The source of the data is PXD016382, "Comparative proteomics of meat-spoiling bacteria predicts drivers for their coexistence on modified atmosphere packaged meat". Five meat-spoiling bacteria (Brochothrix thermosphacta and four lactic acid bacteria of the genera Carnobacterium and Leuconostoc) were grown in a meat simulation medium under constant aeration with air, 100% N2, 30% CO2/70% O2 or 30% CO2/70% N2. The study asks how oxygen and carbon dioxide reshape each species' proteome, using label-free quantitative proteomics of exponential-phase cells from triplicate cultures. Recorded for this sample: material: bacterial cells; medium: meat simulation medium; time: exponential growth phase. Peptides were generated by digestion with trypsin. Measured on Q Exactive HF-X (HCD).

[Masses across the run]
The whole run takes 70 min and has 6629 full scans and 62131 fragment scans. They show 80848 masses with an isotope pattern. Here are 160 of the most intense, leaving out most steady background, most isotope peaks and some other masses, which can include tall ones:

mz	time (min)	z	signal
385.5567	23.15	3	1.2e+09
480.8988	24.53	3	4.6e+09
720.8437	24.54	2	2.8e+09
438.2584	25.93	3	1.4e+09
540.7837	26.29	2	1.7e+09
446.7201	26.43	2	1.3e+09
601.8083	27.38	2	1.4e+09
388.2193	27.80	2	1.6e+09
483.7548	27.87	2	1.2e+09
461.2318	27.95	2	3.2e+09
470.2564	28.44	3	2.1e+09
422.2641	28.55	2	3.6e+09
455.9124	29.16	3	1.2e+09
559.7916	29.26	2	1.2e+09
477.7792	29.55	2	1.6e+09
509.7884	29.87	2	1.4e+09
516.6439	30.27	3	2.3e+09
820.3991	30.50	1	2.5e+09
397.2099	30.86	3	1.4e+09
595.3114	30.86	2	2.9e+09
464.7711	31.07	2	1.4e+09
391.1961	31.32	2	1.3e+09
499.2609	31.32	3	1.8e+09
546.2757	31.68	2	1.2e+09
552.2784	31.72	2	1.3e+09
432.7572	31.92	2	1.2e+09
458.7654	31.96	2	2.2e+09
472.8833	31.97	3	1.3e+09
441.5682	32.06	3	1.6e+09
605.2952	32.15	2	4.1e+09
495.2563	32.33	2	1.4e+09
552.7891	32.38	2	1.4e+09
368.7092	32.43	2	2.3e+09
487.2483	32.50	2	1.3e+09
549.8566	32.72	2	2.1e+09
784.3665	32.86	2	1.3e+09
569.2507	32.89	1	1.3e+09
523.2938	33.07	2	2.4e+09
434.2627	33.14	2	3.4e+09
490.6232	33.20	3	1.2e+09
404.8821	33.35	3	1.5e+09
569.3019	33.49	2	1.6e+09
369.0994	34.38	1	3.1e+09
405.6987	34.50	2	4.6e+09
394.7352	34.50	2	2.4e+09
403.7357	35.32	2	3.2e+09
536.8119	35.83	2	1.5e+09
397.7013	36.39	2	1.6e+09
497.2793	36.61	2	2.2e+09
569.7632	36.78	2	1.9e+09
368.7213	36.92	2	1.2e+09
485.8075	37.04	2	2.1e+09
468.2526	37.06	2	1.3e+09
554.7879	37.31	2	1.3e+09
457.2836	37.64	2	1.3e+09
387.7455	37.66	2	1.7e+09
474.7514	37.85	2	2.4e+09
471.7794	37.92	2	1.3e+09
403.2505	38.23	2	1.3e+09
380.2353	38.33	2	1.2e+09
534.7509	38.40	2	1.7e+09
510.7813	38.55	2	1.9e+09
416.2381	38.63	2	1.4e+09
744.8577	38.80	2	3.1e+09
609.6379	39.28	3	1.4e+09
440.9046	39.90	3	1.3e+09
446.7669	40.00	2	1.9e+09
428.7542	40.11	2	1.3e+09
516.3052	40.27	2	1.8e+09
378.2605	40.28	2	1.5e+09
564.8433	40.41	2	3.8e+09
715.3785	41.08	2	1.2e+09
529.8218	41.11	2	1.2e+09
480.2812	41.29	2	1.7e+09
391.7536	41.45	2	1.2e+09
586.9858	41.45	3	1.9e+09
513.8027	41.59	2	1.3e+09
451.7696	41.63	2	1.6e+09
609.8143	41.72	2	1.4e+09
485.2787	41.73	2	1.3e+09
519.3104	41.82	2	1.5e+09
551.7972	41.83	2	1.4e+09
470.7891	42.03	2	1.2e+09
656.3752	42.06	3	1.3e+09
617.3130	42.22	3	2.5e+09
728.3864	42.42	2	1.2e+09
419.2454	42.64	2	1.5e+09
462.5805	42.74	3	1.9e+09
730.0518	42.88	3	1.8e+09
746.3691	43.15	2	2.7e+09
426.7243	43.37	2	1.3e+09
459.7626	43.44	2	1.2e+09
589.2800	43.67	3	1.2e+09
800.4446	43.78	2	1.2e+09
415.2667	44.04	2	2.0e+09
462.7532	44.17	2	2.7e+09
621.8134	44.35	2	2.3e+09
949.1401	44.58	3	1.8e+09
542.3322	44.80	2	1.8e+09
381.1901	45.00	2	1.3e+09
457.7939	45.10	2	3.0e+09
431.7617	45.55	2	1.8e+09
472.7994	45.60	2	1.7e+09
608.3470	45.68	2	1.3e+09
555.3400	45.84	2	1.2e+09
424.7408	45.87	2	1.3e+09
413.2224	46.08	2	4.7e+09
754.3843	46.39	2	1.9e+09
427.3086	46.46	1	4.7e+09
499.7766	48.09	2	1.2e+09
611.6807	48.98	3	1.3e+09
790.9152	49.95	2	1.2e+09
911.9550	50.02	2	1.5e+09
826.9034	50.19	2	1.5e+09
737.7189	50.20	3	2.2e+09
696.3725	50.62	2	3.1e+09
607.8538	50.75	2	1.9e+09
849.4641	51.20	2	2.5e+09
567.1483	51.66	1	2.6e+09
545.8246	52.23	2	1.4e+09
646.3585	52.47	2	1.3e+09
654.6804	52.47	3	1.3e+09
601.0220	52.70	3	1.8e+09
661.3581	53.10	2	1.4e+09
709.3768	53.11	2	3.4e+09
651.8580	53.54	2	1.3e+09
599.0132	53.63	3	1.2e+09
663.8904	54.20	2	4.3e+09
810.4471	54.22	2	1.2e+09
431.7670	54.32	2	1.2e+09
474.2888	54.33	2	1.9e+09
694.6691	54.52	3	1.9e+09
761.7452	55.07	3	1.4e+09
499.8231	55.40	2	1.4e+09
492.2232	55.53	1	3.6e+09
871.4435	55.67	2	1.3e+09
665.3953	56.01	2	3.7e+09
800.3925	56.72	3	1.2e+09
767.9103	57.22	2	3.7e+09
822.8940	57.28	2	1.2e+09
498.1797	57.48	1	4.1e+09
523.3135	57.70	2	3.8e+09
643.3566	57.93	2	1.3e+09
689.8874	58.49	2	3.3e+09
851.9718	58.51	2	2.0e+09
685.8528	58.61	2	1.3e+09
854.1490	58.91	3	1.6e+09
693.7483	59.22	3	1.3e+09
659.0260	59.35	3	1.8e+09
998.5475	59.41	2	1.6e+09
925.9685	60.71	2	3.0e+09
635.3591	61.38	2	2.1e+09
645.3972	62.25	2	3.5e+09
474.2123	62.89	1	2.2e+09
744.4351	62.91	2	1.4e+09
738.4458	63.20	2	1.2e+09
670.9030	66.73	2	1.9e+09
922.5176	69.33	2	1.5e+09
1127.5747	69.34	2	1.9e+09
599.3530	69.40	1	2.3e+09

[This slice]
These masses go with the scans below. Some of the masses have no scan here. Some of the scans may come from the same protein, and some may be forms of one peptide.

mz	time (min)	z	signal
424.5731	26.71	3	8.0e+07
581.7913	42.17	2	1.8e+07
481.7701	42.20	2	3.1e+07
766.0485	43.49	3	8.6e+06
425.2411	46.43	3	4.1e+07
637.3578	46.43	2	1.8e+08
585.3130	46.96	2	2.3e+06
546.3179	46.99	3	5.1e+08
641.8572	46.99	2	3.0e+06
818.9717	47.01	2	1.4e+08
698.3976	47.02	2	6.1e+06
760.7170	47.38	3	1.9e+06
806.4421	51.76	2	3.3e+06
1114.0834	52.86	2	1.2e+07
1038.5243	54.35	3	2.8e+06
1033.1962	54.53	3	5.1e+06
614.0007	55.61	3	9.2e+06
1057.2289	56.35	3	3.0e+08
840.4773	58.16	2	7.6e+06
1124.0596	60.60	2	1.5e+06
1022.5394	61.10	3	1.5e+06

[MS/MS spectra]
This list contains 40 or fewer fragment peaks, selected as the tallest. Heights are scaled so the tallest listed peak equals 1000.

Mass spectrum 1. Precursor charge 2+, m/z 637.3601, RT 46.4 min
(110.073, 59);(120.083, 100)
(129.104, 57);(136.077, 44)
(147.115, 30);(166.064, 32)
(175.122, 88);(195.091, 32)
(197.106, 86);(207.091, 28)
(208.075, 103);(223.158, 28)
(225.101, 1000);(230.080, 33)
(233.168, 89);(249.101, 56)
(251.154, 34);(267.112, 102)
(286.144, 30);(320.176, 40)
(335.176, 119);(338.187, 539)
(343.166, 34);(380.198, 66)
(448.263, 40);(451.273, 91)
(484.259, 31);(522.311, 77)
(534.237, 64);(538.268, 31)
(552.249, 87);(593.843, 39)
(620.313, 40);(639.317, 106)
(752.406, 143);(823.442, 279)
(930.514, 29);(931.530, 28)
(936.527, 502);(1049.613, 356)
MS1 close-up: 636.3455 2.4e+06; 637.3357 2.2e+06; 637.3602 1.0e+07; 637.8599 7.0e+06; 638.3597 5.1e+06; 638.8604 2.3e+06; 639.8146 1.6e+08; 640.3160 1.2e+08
Explained peaks: y1 at 175.122; y4 at 538.268; y5 at 639.317; y6 at 752.406; y7 at 823.442; y8 at 936.527; y9 at 1049.613; y10²⁺ at 593.843; b2 at 225.101; b3 at 338.187; b4 at 451.273; b5 at 522.311; b2-H2O at 207.091; b3-H2O at 320.176; a2 at 197.106; internal-HI-CO at 223.158; internal-HI at 251.154; H immonium at 110.073; F immonium at 120.083
Interpretation: SHILAITFSER (0.99)
Source protein: Pyruvate kinase (pyk, A0AAW9JYQ7)

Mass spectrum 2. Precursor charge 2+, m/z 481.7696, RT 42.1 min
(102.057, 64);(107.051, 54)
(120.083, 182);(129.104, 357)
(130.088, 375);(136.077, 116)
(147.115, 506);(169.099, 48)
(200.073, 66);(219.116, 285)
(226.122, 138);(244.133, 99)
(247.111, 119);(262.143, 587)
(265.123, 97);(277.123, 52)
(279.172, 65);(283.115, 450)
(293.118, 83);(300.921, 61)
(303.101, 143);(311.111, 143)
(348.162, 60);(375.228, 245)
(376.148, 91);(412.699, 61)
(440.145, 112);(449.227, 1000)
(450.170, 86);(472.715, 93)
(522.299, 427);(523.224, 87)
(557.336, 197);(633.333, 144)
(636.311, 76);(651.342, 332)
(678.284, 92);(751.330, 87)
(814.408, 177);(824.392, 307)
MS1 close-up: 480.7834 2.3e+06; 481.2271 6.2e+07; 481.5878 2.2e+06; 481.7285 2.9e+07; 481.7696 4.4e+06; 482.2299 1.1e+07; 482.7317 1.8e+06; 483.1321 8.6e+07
Explained peaks: y1 at 147.115; y5 at 557.336; y5²⁺ at 279.172; b2 at 293.118; y1-NH3 at 130.088; a1 at 102.057; a2 at 265.123; Y immonium at 136.077
Interpretation: EYLPAIEK (0.90)
Source protein: Pyruvate kinase (pyk, A0AAW9JYQ7)

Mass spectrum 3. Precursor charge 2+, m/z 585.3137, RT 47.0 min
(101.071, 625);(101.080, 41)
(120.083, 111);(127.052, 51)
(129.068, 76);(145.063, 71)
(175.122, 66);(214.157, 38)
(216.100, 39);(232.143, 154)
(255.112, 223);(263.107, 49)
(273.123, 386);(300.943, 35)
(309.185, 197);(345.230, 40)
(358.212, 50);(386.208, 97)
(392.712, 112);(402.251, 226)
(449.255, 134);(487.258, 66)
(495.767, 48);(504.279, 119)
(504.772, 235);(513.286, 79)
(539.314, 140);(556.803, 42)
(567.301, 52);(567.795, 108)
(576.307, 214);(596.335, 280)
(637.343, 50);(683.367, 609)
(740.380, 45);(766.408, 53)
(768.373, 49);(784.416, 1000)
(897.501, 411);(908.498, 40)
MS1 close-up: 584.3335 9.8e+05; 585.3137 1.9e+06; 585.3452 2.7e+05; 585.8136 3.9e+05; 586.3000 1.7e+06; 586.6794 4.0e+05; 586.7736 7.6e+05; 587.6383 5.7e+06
Explained peaks: y1 at 175.122; y2 at 232.143; y3 at 345.230; y4 at 402.251; y5 at 539.314; y6 at 596.335; y7 at 683.367; y8 at 784.416; y8²⁺ at 392.712; y9 at 897.501; y9²⁺ at 449.255; y10²⁺ at 513.286; y11²⁺ at 556.803; b2 at 145.063; b3 at 273.123; b4 at 386.208; b5 at 487.258; b8 at 768.373; y8-H2O at 766.408; y10-H2O²⁺ at 504.279; y10-NH3²⁺ at 504.772; b2-H2O at 127.052; b3-H2O at 255.112; a4 at 358.212; a8 at 740.380; parent-H2O²⁺ at 576.307; internal-SQ at 216.100; Q immonium at 101.071
Interpretation: GSQLTSGHGIGR (0.99)
Source protein: Pyruvate kinase (pyk, A0AAW9JYQ7)

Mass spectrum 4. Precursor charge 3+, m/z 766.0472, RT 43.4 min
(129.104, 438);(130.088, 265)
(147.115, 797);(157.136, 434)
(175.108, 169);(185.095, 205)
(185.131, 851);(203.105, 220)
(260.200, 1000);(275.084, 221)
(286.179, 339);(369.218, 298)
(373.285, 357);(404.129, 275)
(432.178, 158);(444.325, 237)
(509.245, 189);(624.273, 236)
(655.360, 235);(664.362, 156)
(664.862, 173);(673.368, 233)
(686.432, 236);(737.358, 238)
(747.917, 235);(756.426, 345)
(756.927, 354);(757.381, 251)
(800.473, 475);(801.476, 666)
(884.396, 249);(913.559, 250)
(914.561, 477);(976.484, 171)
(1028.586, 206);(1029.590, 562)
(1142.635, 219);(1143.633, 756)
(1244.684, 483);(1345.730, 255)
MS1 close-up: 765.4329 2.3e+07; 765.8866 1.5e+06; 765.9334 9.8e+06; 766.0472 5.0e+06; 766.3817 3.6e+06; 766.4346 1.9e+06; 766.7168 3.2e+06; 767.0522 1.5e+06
Explained peaks: y1 at 147.115; y4 at 509.245; y5 at 624.273; y6 at 737.358; y7 at 884.396; b2 at 275.084; b3 at 404.129; y1-H2O at 129.104; y1-NH3 at 130.088
Interpretation: C[+57.0215]NELGKPVITATQM[+15.9949]LDSM[+15.9949]QK (0.90)
Source protein: Pyruvate kinase (pyk, A0AAW9JYQ7)

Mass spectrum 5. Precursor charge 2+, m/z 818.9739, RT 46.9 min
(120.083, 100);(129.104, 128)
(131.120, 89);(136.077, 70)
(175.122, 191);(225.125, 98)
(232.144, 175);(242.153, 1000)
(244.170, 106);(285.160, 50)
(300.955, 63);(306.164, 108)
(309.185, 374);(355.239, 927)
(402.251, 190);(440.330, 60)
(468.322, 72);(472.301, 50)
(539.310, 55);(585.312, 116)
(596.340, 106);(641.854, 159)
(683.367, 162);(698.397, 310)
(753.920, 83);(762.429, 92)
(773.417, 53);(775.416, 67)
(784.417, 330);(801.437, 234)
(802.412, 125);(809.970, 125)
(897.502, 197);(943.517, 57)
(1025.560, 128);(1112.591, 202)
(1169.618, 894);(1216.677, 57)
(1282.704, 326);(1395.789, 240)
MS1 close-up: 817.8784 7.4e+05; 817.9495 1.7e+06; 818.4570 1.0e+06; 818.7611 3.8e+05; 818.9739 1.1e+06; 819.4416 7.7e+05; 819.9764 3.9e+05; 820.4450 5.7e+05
Compared with scan 3, this peptide measures about 467.32 Da heavier. Shared peaks include scan 3's y1, y2, y4, y5, y6, y7, y8 and y9.
Explained peaks: y1 at 175.122; y2 at 232.144; y4 at 402.251; y5 at 539.310; y6 at 596.340; y7 at 683.367; y8 at 784.417; y9 at 897.502; y10 at 1025.560; y11 at 1112.591; y12 at 1169.618; y12²⁺ at 585.312; y13 at 1282.704; y13²⁺ at 641.854; y14 at 1395.789; y14²⁺ at 698.397; y15²⁺ at 762.429; b2 at 242.153; b3 at 355.239; b4 at 468.322; y15-NH3²⁺ at 753.920; b2-NH3 at 225.125; a4 at 440.330; parent-H2O²⁺ at 809.970
Interpretation: IQLIGSQLTSGHGIGR (0.99)
Source protein: Pyruvate kinase (pyk, A0AAW9JYQ7)

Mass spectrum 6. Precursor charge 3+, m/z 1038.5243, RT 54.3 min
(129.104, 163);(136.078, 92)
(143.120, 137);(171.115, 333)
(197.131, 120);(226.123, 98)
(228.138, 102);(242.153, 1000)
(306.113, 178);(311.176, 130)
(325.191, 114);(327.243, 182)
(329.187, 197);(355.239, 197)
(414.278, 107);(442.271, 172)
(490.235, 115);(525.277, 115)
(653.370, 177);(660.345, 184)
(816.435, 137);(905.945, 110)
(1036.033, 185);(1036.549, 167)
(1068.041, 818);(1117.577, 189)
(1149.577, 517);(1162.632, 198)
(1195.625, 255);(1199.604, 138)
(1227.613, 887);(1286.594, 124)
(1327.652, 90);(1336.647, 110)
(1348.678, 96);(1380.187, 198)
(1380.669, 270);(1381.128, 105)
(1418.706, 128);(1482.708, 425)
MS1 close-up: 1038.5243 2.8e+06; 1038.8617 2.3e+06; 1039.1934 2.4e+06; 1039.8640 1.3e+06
Explained peaks: y11 at 1286.594; y13 at 1482.708; y16²⁺ at 905.945; y19²⁺ at 1068.041; y20²⁺ at 1149.577; y22²⁺ at 1227.613; y23²⁺ at 1336.647; b2 at 171.115; b3 at 242.153; b4 at 355.239; b5 at 442.271; b6 at 660.345; b8 at 816.435; y13-CH4SO at 1418.706; y19-CH4SO²⁺ at 1036.033; y20-CH4SO²⁺ at 1117.577; y22-CH4SO²⁺ at 1195.625; y23-H2O²⁺ at 1327.652; a2 at 143.120; a4 at 327.243; a5 at 414.278; internal-PV at 197.131; internal-PQ at 226.123; internal-QV at 228.138; internal-SW[+31.9898] at 306.113; internal-AEK-H2O at 311.176; internal-PQV at 325.191; internal-AEK at 329.187; internal-ALSW[+31.9898] at 490.235; internal-PQVAE at 525.277; internal-PQVAEK at 653.370; Y immonium at 136.078
Interpretation: GLALSW[+31.9898]GVYPQVAEKPVSTDDM[+15.9949]FNLATR (0.40)
Source protein: Pyruvate kinase (pyk, A0AAW9JYQ7), if the peptide is right

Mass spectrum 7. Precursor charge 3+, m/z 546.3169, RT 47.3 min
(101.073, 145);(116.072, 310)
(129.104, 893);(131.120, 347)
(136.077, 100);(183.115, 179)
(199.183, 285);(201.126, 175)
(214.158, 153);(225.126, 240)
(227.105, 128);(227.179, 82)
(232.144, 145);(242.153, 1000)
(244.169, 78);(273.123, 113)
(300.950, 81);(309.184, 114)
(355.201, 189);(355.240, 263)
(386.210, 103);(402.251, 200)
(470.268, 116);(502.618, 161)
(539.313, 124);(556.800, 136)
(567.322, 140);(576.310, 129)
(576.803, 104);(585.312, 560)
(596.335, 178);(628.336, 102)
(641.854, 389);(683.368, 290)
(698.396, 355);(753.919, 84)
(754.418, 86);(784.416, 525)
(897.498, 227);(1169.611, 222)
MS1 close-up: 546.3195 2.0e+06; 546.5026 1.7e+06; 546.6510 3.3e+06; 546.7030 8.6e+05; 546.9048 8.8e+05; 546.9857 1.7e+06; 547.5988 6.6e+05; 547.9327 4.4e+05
Same neutral mass as scan 5, in a different charge state and at about the same time. Shared peaks include that scan's y6, y7, y8, y9, y12, y12²⁺, y13²⁺ and y14²⁺.
Explained peaks: y2 at 232.144; y4 at 402.251; y5 at 539.313; y6 at 596.335; y7 at 683.368; y8 at 784.416; y9 at 897.498; y11²⁺ at 556.800; y12 at 1169.611; y12²⁺ at 585.312; y13²⁺ at 641.854; y14²⁺ at 698.396; b2 at 242.153; b3 at 355.240; y12-H2O²⁺ at 576.310; y12-NH3²⁺ at 576.803; y15-NH3²⁺ at 753.919; b2-NH3 at 225.126; a2 at 214.158; internal-LI-CO at 199.183; internal-LI at 227.179; internal-GSQ at 273.123; internal-IGSQ at 386.210; Q immonium at 101.073; y15-NH3²⁺ isotope at 754.418
Interpretation: IQLIGSQLTSGHGIGR (0.99)
Source protein: Pyruvate kinase (pyk, A0AAW9JYQ7)

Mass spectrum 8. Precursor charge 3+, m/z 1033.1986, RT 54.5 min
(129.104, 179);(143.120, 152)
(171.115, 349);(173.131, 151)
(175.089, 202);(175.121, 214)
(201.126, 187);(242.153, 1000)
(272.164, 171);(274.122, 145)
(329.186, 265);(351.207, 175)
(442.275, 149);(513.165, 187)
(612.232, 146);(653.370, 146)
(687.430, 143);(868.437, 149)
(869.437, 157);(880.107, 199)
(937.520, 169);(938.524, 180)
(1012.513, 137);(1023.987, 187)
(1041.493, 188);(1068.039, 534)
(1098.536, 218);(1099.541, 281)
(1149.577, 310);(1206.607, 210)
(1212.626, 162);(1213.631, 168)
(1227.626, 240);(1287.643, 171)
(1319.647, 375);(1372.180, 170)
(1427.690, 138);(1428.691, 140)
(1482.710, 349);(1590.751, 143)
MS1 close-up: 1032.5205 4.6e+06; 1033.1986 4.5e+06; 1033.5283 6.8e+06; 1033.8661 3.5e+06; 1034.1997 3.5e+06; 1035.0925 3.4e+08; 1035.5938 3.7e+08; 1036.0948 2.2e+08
Explained peaks: y1 at 175.121; y13 at 1482.710; y19²⁺ at 1068.039; y20²⁺ at 1149.577; y22²⁺ at 1227.626; y24²⁺ at 1372.180; b2 at 171.115; b3 at 242.153; b5 at 442.275; b24²⁺ at 1319.647; a2 at 143.120; internal-LS-CO at 173.131; internal-LS at 201.126; internal-ALS at 272.164; internal-AEK at 329.186; internal-PQVAEK at 653.370
Interpretation: GLALSW[+15.9949]GVYPQVAEKPVSTDDM[+15.9949]FNLATR (0.40)
Source protein: Pyruvate kinase (pyk, A0AAW9JYQ7), if the peptide is right

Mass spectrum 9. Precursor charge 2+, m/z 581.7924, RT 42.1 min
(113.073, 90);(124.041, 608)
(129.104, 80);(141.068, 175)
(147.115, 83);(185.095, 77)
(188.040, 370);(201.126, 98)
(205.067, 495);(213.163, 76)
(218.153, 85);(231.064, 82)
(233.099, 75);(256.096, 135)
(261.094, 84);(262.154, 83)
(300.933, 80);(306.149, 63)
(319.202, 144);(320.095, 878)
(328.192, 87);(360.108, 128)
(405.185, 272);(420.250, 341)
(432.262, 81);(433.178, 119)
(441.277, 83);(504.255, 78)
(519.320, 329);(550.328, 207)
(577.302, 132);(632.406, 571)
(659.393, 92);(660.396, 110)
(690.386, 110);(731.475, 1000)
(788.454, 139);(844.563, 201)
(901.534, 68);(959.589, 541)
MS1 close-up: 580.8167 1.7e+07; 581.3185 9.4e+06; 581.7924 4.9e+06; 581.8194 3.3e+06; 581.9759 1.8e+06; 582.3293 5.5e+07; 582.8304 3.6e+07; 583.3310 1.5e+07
Explained peaks: y2 at 262.154; y5 at 577.302; y6 at 690.386; b2 at 231.064; b3 at 360.108
Interpretation: DDELITVDSR (0.90)
Source protein: Pyruvate kinase (pyk, A0AAW9JYQ7)
Likely co-fragmented peptide: GM[+15.9949]DIVIVTTAK (2+), giving y1 at 147.115; b2 at 205.067; y2 at 218.153; y3 at 319.202; b3 at 320.095; y4 at 420.250; b4 at 433.178; y5 at 519.320; y6 at 632.406; y7 at 731.475; y8 at 844.563; y9 at 959.589

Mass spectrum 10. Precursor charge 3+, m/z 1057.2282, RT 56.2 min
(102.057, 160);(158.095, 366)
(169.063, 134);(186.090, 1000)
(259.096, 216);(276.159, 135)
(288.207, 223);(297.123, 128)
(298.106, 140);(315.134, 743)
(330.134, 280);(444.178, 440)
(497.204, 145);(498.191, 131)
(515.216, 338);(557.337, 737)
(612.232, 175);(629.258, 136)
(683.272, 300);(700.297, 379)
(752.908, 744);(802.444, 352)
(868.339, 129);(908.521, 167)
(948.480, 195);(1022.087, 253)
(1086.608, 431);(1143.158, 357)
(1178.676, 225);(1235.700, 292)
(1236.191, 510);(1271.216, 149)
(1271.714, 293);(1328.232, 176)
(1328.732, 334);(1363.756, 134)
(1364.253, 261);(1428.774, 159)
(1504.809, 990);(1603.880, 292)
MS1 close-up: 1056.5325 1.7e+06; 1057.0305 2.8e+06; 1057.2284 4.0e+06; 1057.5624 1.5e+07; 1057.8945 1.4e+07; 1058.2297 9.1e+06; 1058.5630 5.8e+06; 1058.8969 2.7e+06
Explained peaks: y2 at 276.159; y5 at 557.337; y13 at 1504.809; y13²⁺ at 752.908; y14 at 1603.880; y14²⁺ at 802.444; y16²⁺ at 908.521; y19²⁺ at 1022.087; y20²⁺ at 1086.608; y21²⁺ at 1143.158; y22²⁺ at 1178.676; y23²⁺ at 1235.700; y24²⁺ at 1271.216; y25²⁺ at 1328.232; y26²⁺ at 1363.756; b2 at 186.090; b3 at 315.134; b4 at 444.178; b5 at 515.216; b6 at 629.258; b7 at 700.297; b2-NH3 at 169.063; b3-H2O at 297.123; b3-NH3 at 298.106; b5-H2O at 497.204; b5-NH3 at 498.191; b6-NH3 at 612.232; b7-NH3 at 683.272; a2 at 158.095; internal-EE at 259.096; internal-AEE at 330.134; E immonium at 102.057; y23²⁺ isotope at 1236.191; y24²⁺ isotope at 1271.714; y25²⁺ isotope at 1328.732; y26²⁺ isotope at 1364.253
Interpretation: NAEEANANAIEGGILVVPTTDKEYLPAIEK (0.99)
Source protein: Pyruvate kinase (pyk, A0AAW9JYQ7)

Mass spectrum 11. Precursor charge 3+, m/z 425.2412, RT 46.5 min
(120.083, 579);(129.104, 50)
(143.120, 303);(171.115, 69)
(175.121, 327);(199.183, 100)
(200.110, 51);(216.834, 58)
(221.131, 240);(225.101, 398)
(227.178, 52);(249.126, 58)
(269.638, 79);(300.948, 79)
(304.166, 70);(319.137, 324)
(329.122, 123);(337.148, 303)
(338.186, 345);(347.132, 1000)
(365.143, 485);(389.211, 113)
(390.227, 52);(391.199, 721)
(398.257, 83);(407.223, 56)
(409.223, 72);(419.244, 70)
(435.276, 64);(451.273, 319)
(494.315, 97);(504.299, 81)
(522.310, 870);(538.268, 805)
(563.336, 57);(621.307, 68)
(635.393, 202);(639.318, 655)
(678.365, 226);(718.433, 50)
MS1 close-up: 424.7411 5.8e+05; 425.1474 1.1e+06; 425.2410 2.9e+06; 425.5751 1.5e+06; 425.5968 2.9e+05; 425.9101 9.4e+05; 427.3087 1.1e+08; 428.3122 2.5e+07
The same neutral mass as scan 1, at another charge and at about the same time. The peaks in common include that scan's b2, b3, b4, b5, y1, y4 and y5.
Explained peaks: y1 at 175.121; y2 at 304.166; y3 at 391.199; y4 at 538.268; y4²⁺ at 269.638; y5 at 639.318; b2 at 225.101; b3 at 338.186; b4 at 451.273; b5 at 522.310; b6 at 635.393; y5-H2O at 621.307; b5-H2O at 504.299; b7-H2O at 718.433; a5 at 494.315; internal-IL-CO at 199.183; internal-TF-CO at 221.131; internal-IL at 227.178; internal-TF at 249.126; internal-HILA at 435.276; F immonium at 120.083
Interpretation: SHILAITFSER (0.99)
Source protein: Pyruvate kinase (pyk, A0AAW9JYQ7)

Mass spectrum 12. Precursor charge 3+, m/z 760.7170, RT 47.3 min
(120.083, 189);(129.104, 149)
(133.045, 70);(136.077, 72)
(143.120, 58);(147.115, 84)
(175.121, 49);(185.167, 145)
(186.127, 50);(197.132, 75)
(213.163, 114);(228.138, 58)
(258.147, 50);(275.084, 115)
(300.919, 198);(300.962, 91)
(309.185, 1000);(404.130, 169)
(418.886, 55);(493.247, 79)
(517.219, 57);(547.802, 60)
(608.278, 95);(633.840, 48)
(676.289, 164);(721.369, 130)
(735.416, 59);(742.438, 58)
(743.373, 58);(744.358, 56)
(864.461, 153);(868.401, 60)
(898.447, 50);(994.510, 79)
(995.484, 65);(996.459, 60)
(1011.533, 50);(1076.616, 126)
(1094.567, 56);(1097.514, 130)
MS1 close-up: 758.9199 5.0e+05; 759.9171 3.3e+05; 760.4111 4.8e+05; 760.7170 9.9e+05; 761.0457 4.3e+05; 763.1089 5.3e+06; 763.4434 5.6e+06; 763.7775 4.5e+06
Against scan 4, the neutral mass is about 15.99 Da lighter. The peaks in common include that scan's b2, b3 and y1. Shifted by that mass: scan 4's y4 to 493.247, y5 to 608.278, y6 to 721.369, y7 to 868.401.
Explained peaks: y1 at 147.115; y4 at 493.247; y5 at 608.278; y6 at 721.369; y7 at 868.401; y8 at 996.459; y9 at 1097.514; b2 at 275.084; b3 at 404.130; b4 at 517.219; b8 at 898.447; b9 at 1011.533; y1-H2O at 129.104; y2-NH3 at 258.147; b9-NH3 at 994.510; b10-H2O at 1094.567; b10-H2O²⁺ at 547.802; b12-H2O²⁺ at 633.840; a1 at 133.045
Interpretation: C[+57.0215]NELGKPVITATQM[+15.9949]LDSMQK (0.99)
Source protein: Pyruvate kinase (pyk, A0AAW9JYQ7)

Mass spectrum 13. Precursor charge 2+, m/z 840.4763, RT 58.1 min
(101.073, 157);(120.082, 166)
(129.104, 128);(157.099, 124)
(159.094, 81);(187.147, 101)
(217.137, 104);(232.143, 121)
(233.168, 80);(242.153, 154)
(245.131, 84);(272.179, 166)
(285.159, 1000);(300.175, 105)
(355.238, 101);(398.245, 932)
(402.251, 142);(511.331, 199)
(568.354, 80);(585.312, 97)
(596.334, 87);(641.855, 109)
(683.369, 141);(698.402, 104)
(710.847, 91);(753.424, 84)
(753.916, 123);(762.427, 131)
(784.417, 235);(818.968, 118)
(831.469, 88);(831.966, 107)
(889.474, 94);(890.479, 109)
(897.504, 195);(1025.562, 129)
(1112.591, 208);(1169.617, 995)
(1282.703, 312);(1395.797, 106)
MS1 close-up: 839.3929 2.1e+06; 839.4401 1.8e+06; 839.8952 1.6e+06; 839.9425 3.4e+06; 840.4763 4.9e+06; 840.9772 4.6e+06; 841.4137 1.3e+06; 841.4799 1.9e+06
Against scan 5, the neutral mass is about 43.00 Da heavier. Recurring here: that scan's y11, y12, y12²⁺, y13, y13²⁺, y14, y14²⁺ and y15²⁺. Shifted by that mass: scan 5's b2 to 285.159, b3 to 398.245, b4 to 511.331.
Explained peaks: y2 at 232.143; y4 at 402.251; y6 at 596.334; y7 at 683.369; y8 at 784.417; y9 at 897.504; y10 at 1025.562; y11 at 1112.591; y12 at 1169.617; y12²⁺ at 585.312; y13 at 1282.703; y13²⁺ at 641.855; y14 at 1395.797; y14²⁺ at 698.402; y15²⁺ at 762.427; b1 at 157.099; b2 at 285.159; b3 at 398.245; b4 at 511.331; b5 at 568.354; y15-H2O²⁺ at 753.424; y15-NH3²⁺ at 753.916; a1 at 129.104; parent-H2O²⁺ at 831.469; parent-NH3²⁺ at 831.966; internal-QL at 242.153; internal-QLI at 355.238; Q immonium at 101.073
Interpretation: [+43.0058]-IQLIGSQLTSGHGIGR (0.90)
Source protein: Pyruvate kinase (pyk, A0AAW9JYQ7)

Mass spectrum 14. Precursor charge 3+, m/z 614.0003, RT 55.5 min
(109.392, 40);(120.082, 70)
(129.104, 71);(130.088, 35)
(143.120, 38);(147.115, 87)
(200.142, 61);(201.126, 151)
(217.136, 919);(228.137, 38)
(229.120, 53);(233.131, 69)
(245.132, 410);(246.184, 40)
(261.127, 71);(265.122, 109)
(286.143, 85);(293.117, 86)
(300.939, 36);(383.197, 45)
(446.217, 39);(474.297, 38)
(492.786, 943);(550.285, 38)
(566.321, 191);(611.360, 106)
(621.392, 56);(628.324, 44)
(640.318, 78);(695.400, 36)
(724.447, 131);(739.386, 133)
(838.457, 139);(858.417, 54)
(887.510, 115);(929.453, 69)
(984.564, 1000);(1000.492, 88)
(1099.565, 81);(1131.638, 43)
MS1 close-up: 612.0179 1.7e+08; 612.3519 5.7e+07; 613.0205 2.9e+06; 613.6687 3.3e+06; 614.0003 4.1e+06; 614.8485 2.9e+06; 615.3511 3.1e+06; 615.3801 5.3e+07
Explained peaks: y6 at 628.324; y8 at 858.417; y9 at 929.453; y10 at 1000.492; y11 at 1099.565; y11²⁺ at 550.285; b2 at 229.120; b3 at 286.143; a2 at 201.126
Interpretation: N[+0.9840]LGIQTIVAATESGHTAR (0.85)
Source protein: Pyruvate kinase (pyk, A0AAW9JYQ7)

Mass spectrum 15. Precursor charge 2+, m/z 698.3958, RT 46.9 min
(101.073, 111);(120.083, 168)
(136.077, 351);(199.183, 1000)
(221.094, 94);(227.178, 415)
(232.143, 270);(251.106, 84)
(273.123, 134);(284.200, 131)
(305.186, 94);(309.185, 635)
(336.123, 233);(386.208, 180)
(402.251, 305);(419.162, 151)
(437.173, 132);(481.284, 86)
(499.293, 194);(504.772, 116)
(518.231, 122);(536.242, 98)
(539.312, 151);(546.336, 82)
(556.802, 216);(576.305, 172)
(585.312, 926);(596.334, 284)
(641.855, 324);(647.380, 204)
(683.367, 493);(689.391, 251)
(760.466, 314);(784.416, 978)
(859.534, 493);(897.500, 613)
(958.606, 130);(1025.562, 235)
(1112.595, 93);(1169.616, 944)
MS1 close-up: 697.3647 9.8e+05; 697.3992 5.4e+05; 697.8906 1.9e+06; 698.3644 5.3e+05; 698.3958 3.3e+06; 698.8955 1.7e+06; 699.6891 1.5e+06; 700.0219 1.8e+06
Relative to scan 3, this peptide measures about 226.16 Da heavier. Recurring here: scan 3's y2, y4, y5, y6, y7, y8, y9 and y11²⁺. Moved by the same mass: scan 3's b3 to 499.293 (b5 here).
Explained peaks: y2 at 232.143; y4 at 402.251; y5 at 539.312; y6 at 596.334; y7 at 683.367; y8 at 784.416; y9 at 897.500; y10 at 1025.562; y11 at 1112.595; y11²⁺ at 556.802; y12 at 1169.616; y12²⁺ at 585.312; y13²⁺ at 641.855; b2 at 227.178; b3 at 284.200; b5 at 499.293; y10-NH3²⁺ at 504.772; y12-H2O²⁺ at 576.305; b5-H2O at 481.284; a2 at 199.183; parent-H2O²⁺ at 689.391; internal-GSQ at 273.123; internal-IGSQ at 386.208; Q immonium at 101.073
Interpretation: LIGSQLTSGHGIGR (0.99)
Source protein: Pyruvate kinase (pyk, A0AAW9JYQ7)

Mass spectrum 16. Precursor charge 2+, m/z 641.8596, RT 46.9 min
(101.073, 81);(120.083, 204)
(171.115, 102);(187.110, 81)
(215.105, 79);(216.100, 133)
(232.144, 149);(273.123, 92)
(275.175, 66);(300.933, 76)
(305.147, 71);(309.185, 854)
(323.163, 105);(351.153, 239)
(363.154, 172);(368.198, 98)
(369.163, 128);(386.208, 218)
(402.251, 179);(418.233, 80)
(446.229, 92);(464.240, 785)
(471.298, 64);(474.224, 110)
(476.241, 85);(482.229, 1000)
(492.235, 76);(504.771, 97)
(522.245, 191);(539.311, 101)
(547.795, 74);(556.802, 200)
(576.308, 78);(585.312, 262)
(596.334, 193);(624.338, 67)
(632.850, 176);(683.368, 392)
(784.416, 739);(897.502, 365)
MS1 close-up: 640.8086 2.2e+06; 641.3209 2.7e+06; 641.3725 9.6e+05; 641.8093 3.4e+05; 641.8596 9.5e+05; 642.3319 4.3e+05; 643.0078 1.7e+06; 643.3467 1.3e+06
Compared with scan 15, the neutral mass is about 113.07 Da lighter. The two peak together, so the shorter may have broken off the longer in the ion source. Recurring here: that scan's y4, y5, y6, y7, y8, y9, y11²⁺ and y12²⁺.
Explained peaks: y2 at 232.144; y4 at 402.251; y5 at 539.311; y6 at 596.334; y7 at 683.368; y8 at 784.416; y9 at 897.502; y11²⁺ at 556.802; y12²⁺ at 585.312; b2 at 171.115; b4 at 386.208; y10-NH3²⁺ at 504.771; y11-H2O²⁺ at 547.795; y12-H2O²⁺ at 576.308; b4-H2O at 368.198; parent-H2O²⁺ at 632.850; internal-SQ at 216.100; internal-GSQ at 273.123; Q immonium at 101.073
Interpretation: IGSQLTSGHGIGR (0.99)
Source protein: Pyruvate kinase (pyk, A0AAW9JYQ7)

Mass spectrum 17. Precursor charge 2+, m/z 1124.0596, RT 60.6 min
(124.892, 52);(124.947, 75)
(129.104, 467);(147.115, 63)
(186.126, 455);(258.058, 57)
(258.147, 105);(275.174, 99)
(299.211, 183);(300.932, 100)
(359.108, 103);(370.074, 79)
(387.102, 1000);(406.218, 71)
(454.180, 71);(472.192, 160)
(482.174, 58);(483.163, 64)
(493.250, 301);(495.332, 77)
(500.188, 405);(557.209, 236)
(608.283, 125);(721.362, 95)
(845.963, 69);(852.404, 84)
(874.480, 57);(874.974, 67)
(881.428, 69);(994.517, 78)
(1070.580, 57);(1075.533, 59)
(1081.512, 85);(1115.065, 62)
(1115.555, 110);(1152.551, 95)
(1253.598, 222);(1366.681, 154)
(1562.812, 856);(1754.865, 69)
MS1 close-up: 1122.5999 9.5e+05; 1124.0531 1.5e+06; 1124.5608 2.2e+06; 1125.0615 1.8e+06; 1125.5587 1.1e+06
Relative to scan 12, this peptide measures about 33.02 Da lighter. Recurring here: scan 12's y1, y4, y5 and y6.
Explained peaks: y1 at 147.115; y2 at 275.174; y3 at 406.218; y4 at 493.250; y5 at 608.283; y6 at 721.362; y7 at 852.404; y9 at 1081.512; y10 at 1152.551; y11 at 1253.598; y12 at 1366.681; y14 at 1562.812; y15²⁺ at 845.963; b2 at 258.058; b3 at 387.102; b4 at 500.188; b5 at 557.209; b8 at 881.428; b9 at 994.517; b16 at 1754.865; y1-H2O at 129.104; y2-NH3 at 258.147; b3-NH3 at 370.074; b4-H2O at 482.174; b4-NH3 at 483.163; a3 at 359.108; a4 at 472.192; parent-NH3²⁺ at 1115.555; internal-GK at 186.126; internal-LGK at 299.211
Interpretation: C[+57.0215]N[-17.0265]ELGKPVITATQMLDSMQK (0.75)
Source protein: Pyruvate kinase (pyk, A0AAW9JYQ7), if the peptide is right

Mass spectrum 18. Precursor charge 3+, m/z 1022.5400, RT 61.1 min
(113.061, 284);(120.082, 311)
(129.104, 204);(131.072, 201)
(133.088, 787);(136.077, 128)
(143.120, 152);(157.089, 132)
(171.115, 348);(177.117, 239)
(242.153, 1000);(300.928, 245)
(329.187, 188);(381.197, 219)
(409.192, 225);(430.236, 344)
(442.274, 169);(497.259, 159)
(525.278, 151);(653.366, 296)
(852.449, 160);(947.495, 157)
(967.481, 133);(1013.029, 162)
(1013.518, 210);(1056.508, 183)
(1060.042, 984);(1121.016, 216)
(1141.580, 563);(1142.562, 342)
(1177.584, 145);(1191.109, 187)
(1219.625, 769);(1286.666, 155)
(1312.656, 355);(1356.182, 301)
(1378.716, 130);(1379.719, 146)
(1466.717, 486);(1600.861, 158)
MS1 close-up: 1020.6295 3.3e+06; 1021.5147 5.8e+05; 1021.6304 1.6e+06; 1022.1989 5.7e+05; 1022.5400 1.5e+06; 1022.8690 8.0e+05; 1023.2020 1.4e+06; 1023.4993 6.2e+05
Explained peaks: y7 at 852.449; y8 at 967.481; y13 at 1466.717; y19²⁺ at 1060.042; y20²⁺ at 1141.580; y21²⁺ at 1191.109; y22²⁺ at 1219.625; y23²⁺ at 1312.656; y24²⁺ at 1356.182; b2 at 171.115; b3 at 242.153; b5 at 442.274; a2 at 143.120; internal-AEK at 329.187; internal-PQVAE at 525.278; internal-PQVAEK at 653.366; F immonium at 120.082; Y immonium at 136.077
Interpretation: GLALSWGVYPQVAEKPVSTDDMFNLATR (0.90)
Source protein: Pyruvate kinase (pyk, A0AAW9JYQ7)

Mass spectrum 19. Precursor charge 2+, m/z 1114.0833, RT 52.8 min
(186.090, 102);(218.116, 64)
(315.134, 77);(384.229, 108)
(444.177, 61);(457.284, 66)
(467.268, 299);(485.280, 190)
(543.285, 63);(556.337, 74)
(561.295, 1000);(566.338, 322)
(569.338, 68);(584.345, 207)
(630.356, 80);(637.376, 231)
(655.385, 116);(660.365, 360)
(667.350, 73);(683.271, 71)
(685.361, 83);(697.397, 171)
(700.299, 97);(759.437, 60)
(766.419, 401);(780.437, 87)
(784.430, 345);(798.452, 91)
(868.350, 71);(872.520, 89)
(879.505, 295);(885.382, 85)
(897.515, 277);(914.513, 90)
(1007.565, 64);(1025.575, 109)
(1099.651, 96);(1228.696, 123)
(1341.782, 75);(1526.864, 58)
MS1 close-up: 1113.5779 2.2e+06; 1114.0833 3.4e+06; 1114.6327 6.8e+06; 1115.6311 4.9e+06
Explained peaks: y5 at 561.295; y6 at 660.365; y7 at 759.437; y8 at 872.520; y11 at 1099.651; y12 at 1228.696; y13 at 1341.782; y15 at 1526.864; b2 at 186.090; b3 at 315.134; b4 at 444.177; b7 at 700.299; b9 at 885.382; y5-H2O at 543.285; b7-NH3 at 683.271; b9-NH3 at 868.350
Interpretation: NAEEANANAIEGGILVVPTTDK at M+1 (0.99)
Source protein: Pyruvate kinase (pyk, A0AAW9JYQ7)

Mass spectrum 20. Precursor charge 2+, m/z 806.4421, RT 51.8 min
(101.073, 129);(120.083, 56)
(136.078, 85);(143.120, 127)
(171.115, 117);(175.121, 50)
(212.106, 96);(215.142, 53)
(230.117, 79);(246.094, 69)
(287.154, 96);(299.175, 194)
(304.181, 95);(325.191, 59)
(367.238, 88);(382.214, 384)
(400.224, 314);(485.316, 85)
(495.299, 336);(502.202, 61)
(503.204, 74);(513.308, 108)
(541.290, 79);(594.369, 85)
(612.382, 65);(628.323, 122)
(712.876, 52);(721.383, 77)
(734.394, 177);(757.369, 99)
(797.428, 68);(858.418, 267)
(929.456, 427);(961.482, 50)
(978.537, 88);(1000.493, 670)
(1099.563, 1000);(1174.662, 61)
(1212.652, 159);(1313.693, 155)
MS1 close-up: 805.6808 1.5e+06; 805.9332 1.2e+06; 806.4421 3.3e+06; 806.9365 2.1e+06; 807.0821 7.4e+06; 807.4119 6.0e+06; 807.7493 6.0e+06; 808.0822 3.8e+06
Against scan 14, this peptide measures about 228.11 Da lighter. The peaks in common include scan 14's y6, y8, y9, y10 and y11.
Explained peaks: y1 at 175.121; y5 at 541.290; y6 at 628.323; y7 at 757.369; y8 at 858.418; y9 at 929.456; y10 at 1000.493; y11 at 1099.563; y12 at 1212.652; y13 at 1313.693; y14²⁺ at 721.383; b2 at 171.115; b3 at 299.175; b4 at 400.224; b5 at 513.308; b6 at 612.382; y14-NH3²⁺ at 712.876; b4-H2O at 382.214; b5-H2O at 495.299; b6-H2O at 594.369; a2 at 143.120; a5 at 485.316; parent-H2O²⁺ at 797.428; internal-QT-H2O at 212.106; internal-TI at 215.142; internal-QT at 230.117; Q immonium at 101.073
Interpretation: GIQTIVAATESGHTAR (0.99)
Source protein: Pyruvate kinase (pyk, A0AAW9JYQ7)

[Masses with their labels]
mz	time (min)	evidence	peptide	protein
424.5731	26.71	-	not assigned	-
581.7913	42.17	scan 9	DDELITVDSR	pyk
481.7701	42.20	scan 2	EYLPAIEK	pyk
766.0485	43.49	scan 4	C[+57.0215]NELGKPVITATQM[+15.9949]LDSM[+15.9949]QK	pyk
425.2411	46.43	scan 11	SHILAITFSER	pyk
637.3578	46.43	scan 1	SHILAITFSER	pyk
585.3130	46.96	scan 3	GSQLTSGHGIGR	pyk
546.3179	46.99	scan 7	IQLIGSQLTSGHGIGR	pyk
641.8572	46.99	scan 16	IGSQLTSGHGIGR	pyk
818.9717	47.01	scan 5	IQLIGSQLTSGHGIGR	pyk
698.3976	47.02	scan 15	LIGSQLTSGHGIGR	pyk
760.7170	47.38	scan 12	C[+57.0215]NELGKPVITATQM[+15.9949]LDSMQK	pyk
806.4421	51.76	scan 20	GIQTIVAATESGHTAR	pyk
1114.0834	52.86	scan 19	NAEEANANAIEGGILVVPTTDK at M+1	pyk
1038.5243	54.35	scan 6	GLALSW[+31.9898]GVYPQVAEKPVSTDDM[+15.9949]FNLATR (only a guess)	pyk, if the peptide is right
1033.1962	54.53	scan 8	GLALSW[+15.9949]GVYPQVAEKPVSTDDM[+15.9949]FNLATR (only a guess)	pyk, if the peptide is right
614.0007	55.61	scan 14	N[+0.9840]LGIQTIVAATESGHTAR	pyk
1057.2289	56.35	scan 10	NAEEANANAIEGGILVVPTTDKEYLPAIEK	pyk
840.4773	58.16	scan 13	[+43.0058]-IQLIGSQLTSGHGIGR	pyk
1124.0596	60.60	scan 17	C[+57.0215]N[-17.0265]ELGKPVITATQMLDSMQK (uncertain)	pyk, if the peptide is right
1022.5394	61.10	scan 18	GLALSWGVYPQVAEKPVSTDDMFNLATR	pyk

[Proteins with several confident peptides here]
- Scans 1, 2, 3, 4, 5, 7, 9, 10, 11, 12, 13, 14, 15, 16, 18, 19 and 20: 13 peptides of Pyruvate kinase (pyk, A0AAW9JYQ7). These scans cover residues 267-286, 369-386, 395-405, 409-436, 469-484, 496-525 and 564-573 of its 585 residues. Scans 6, 8 and 17 may belong here too.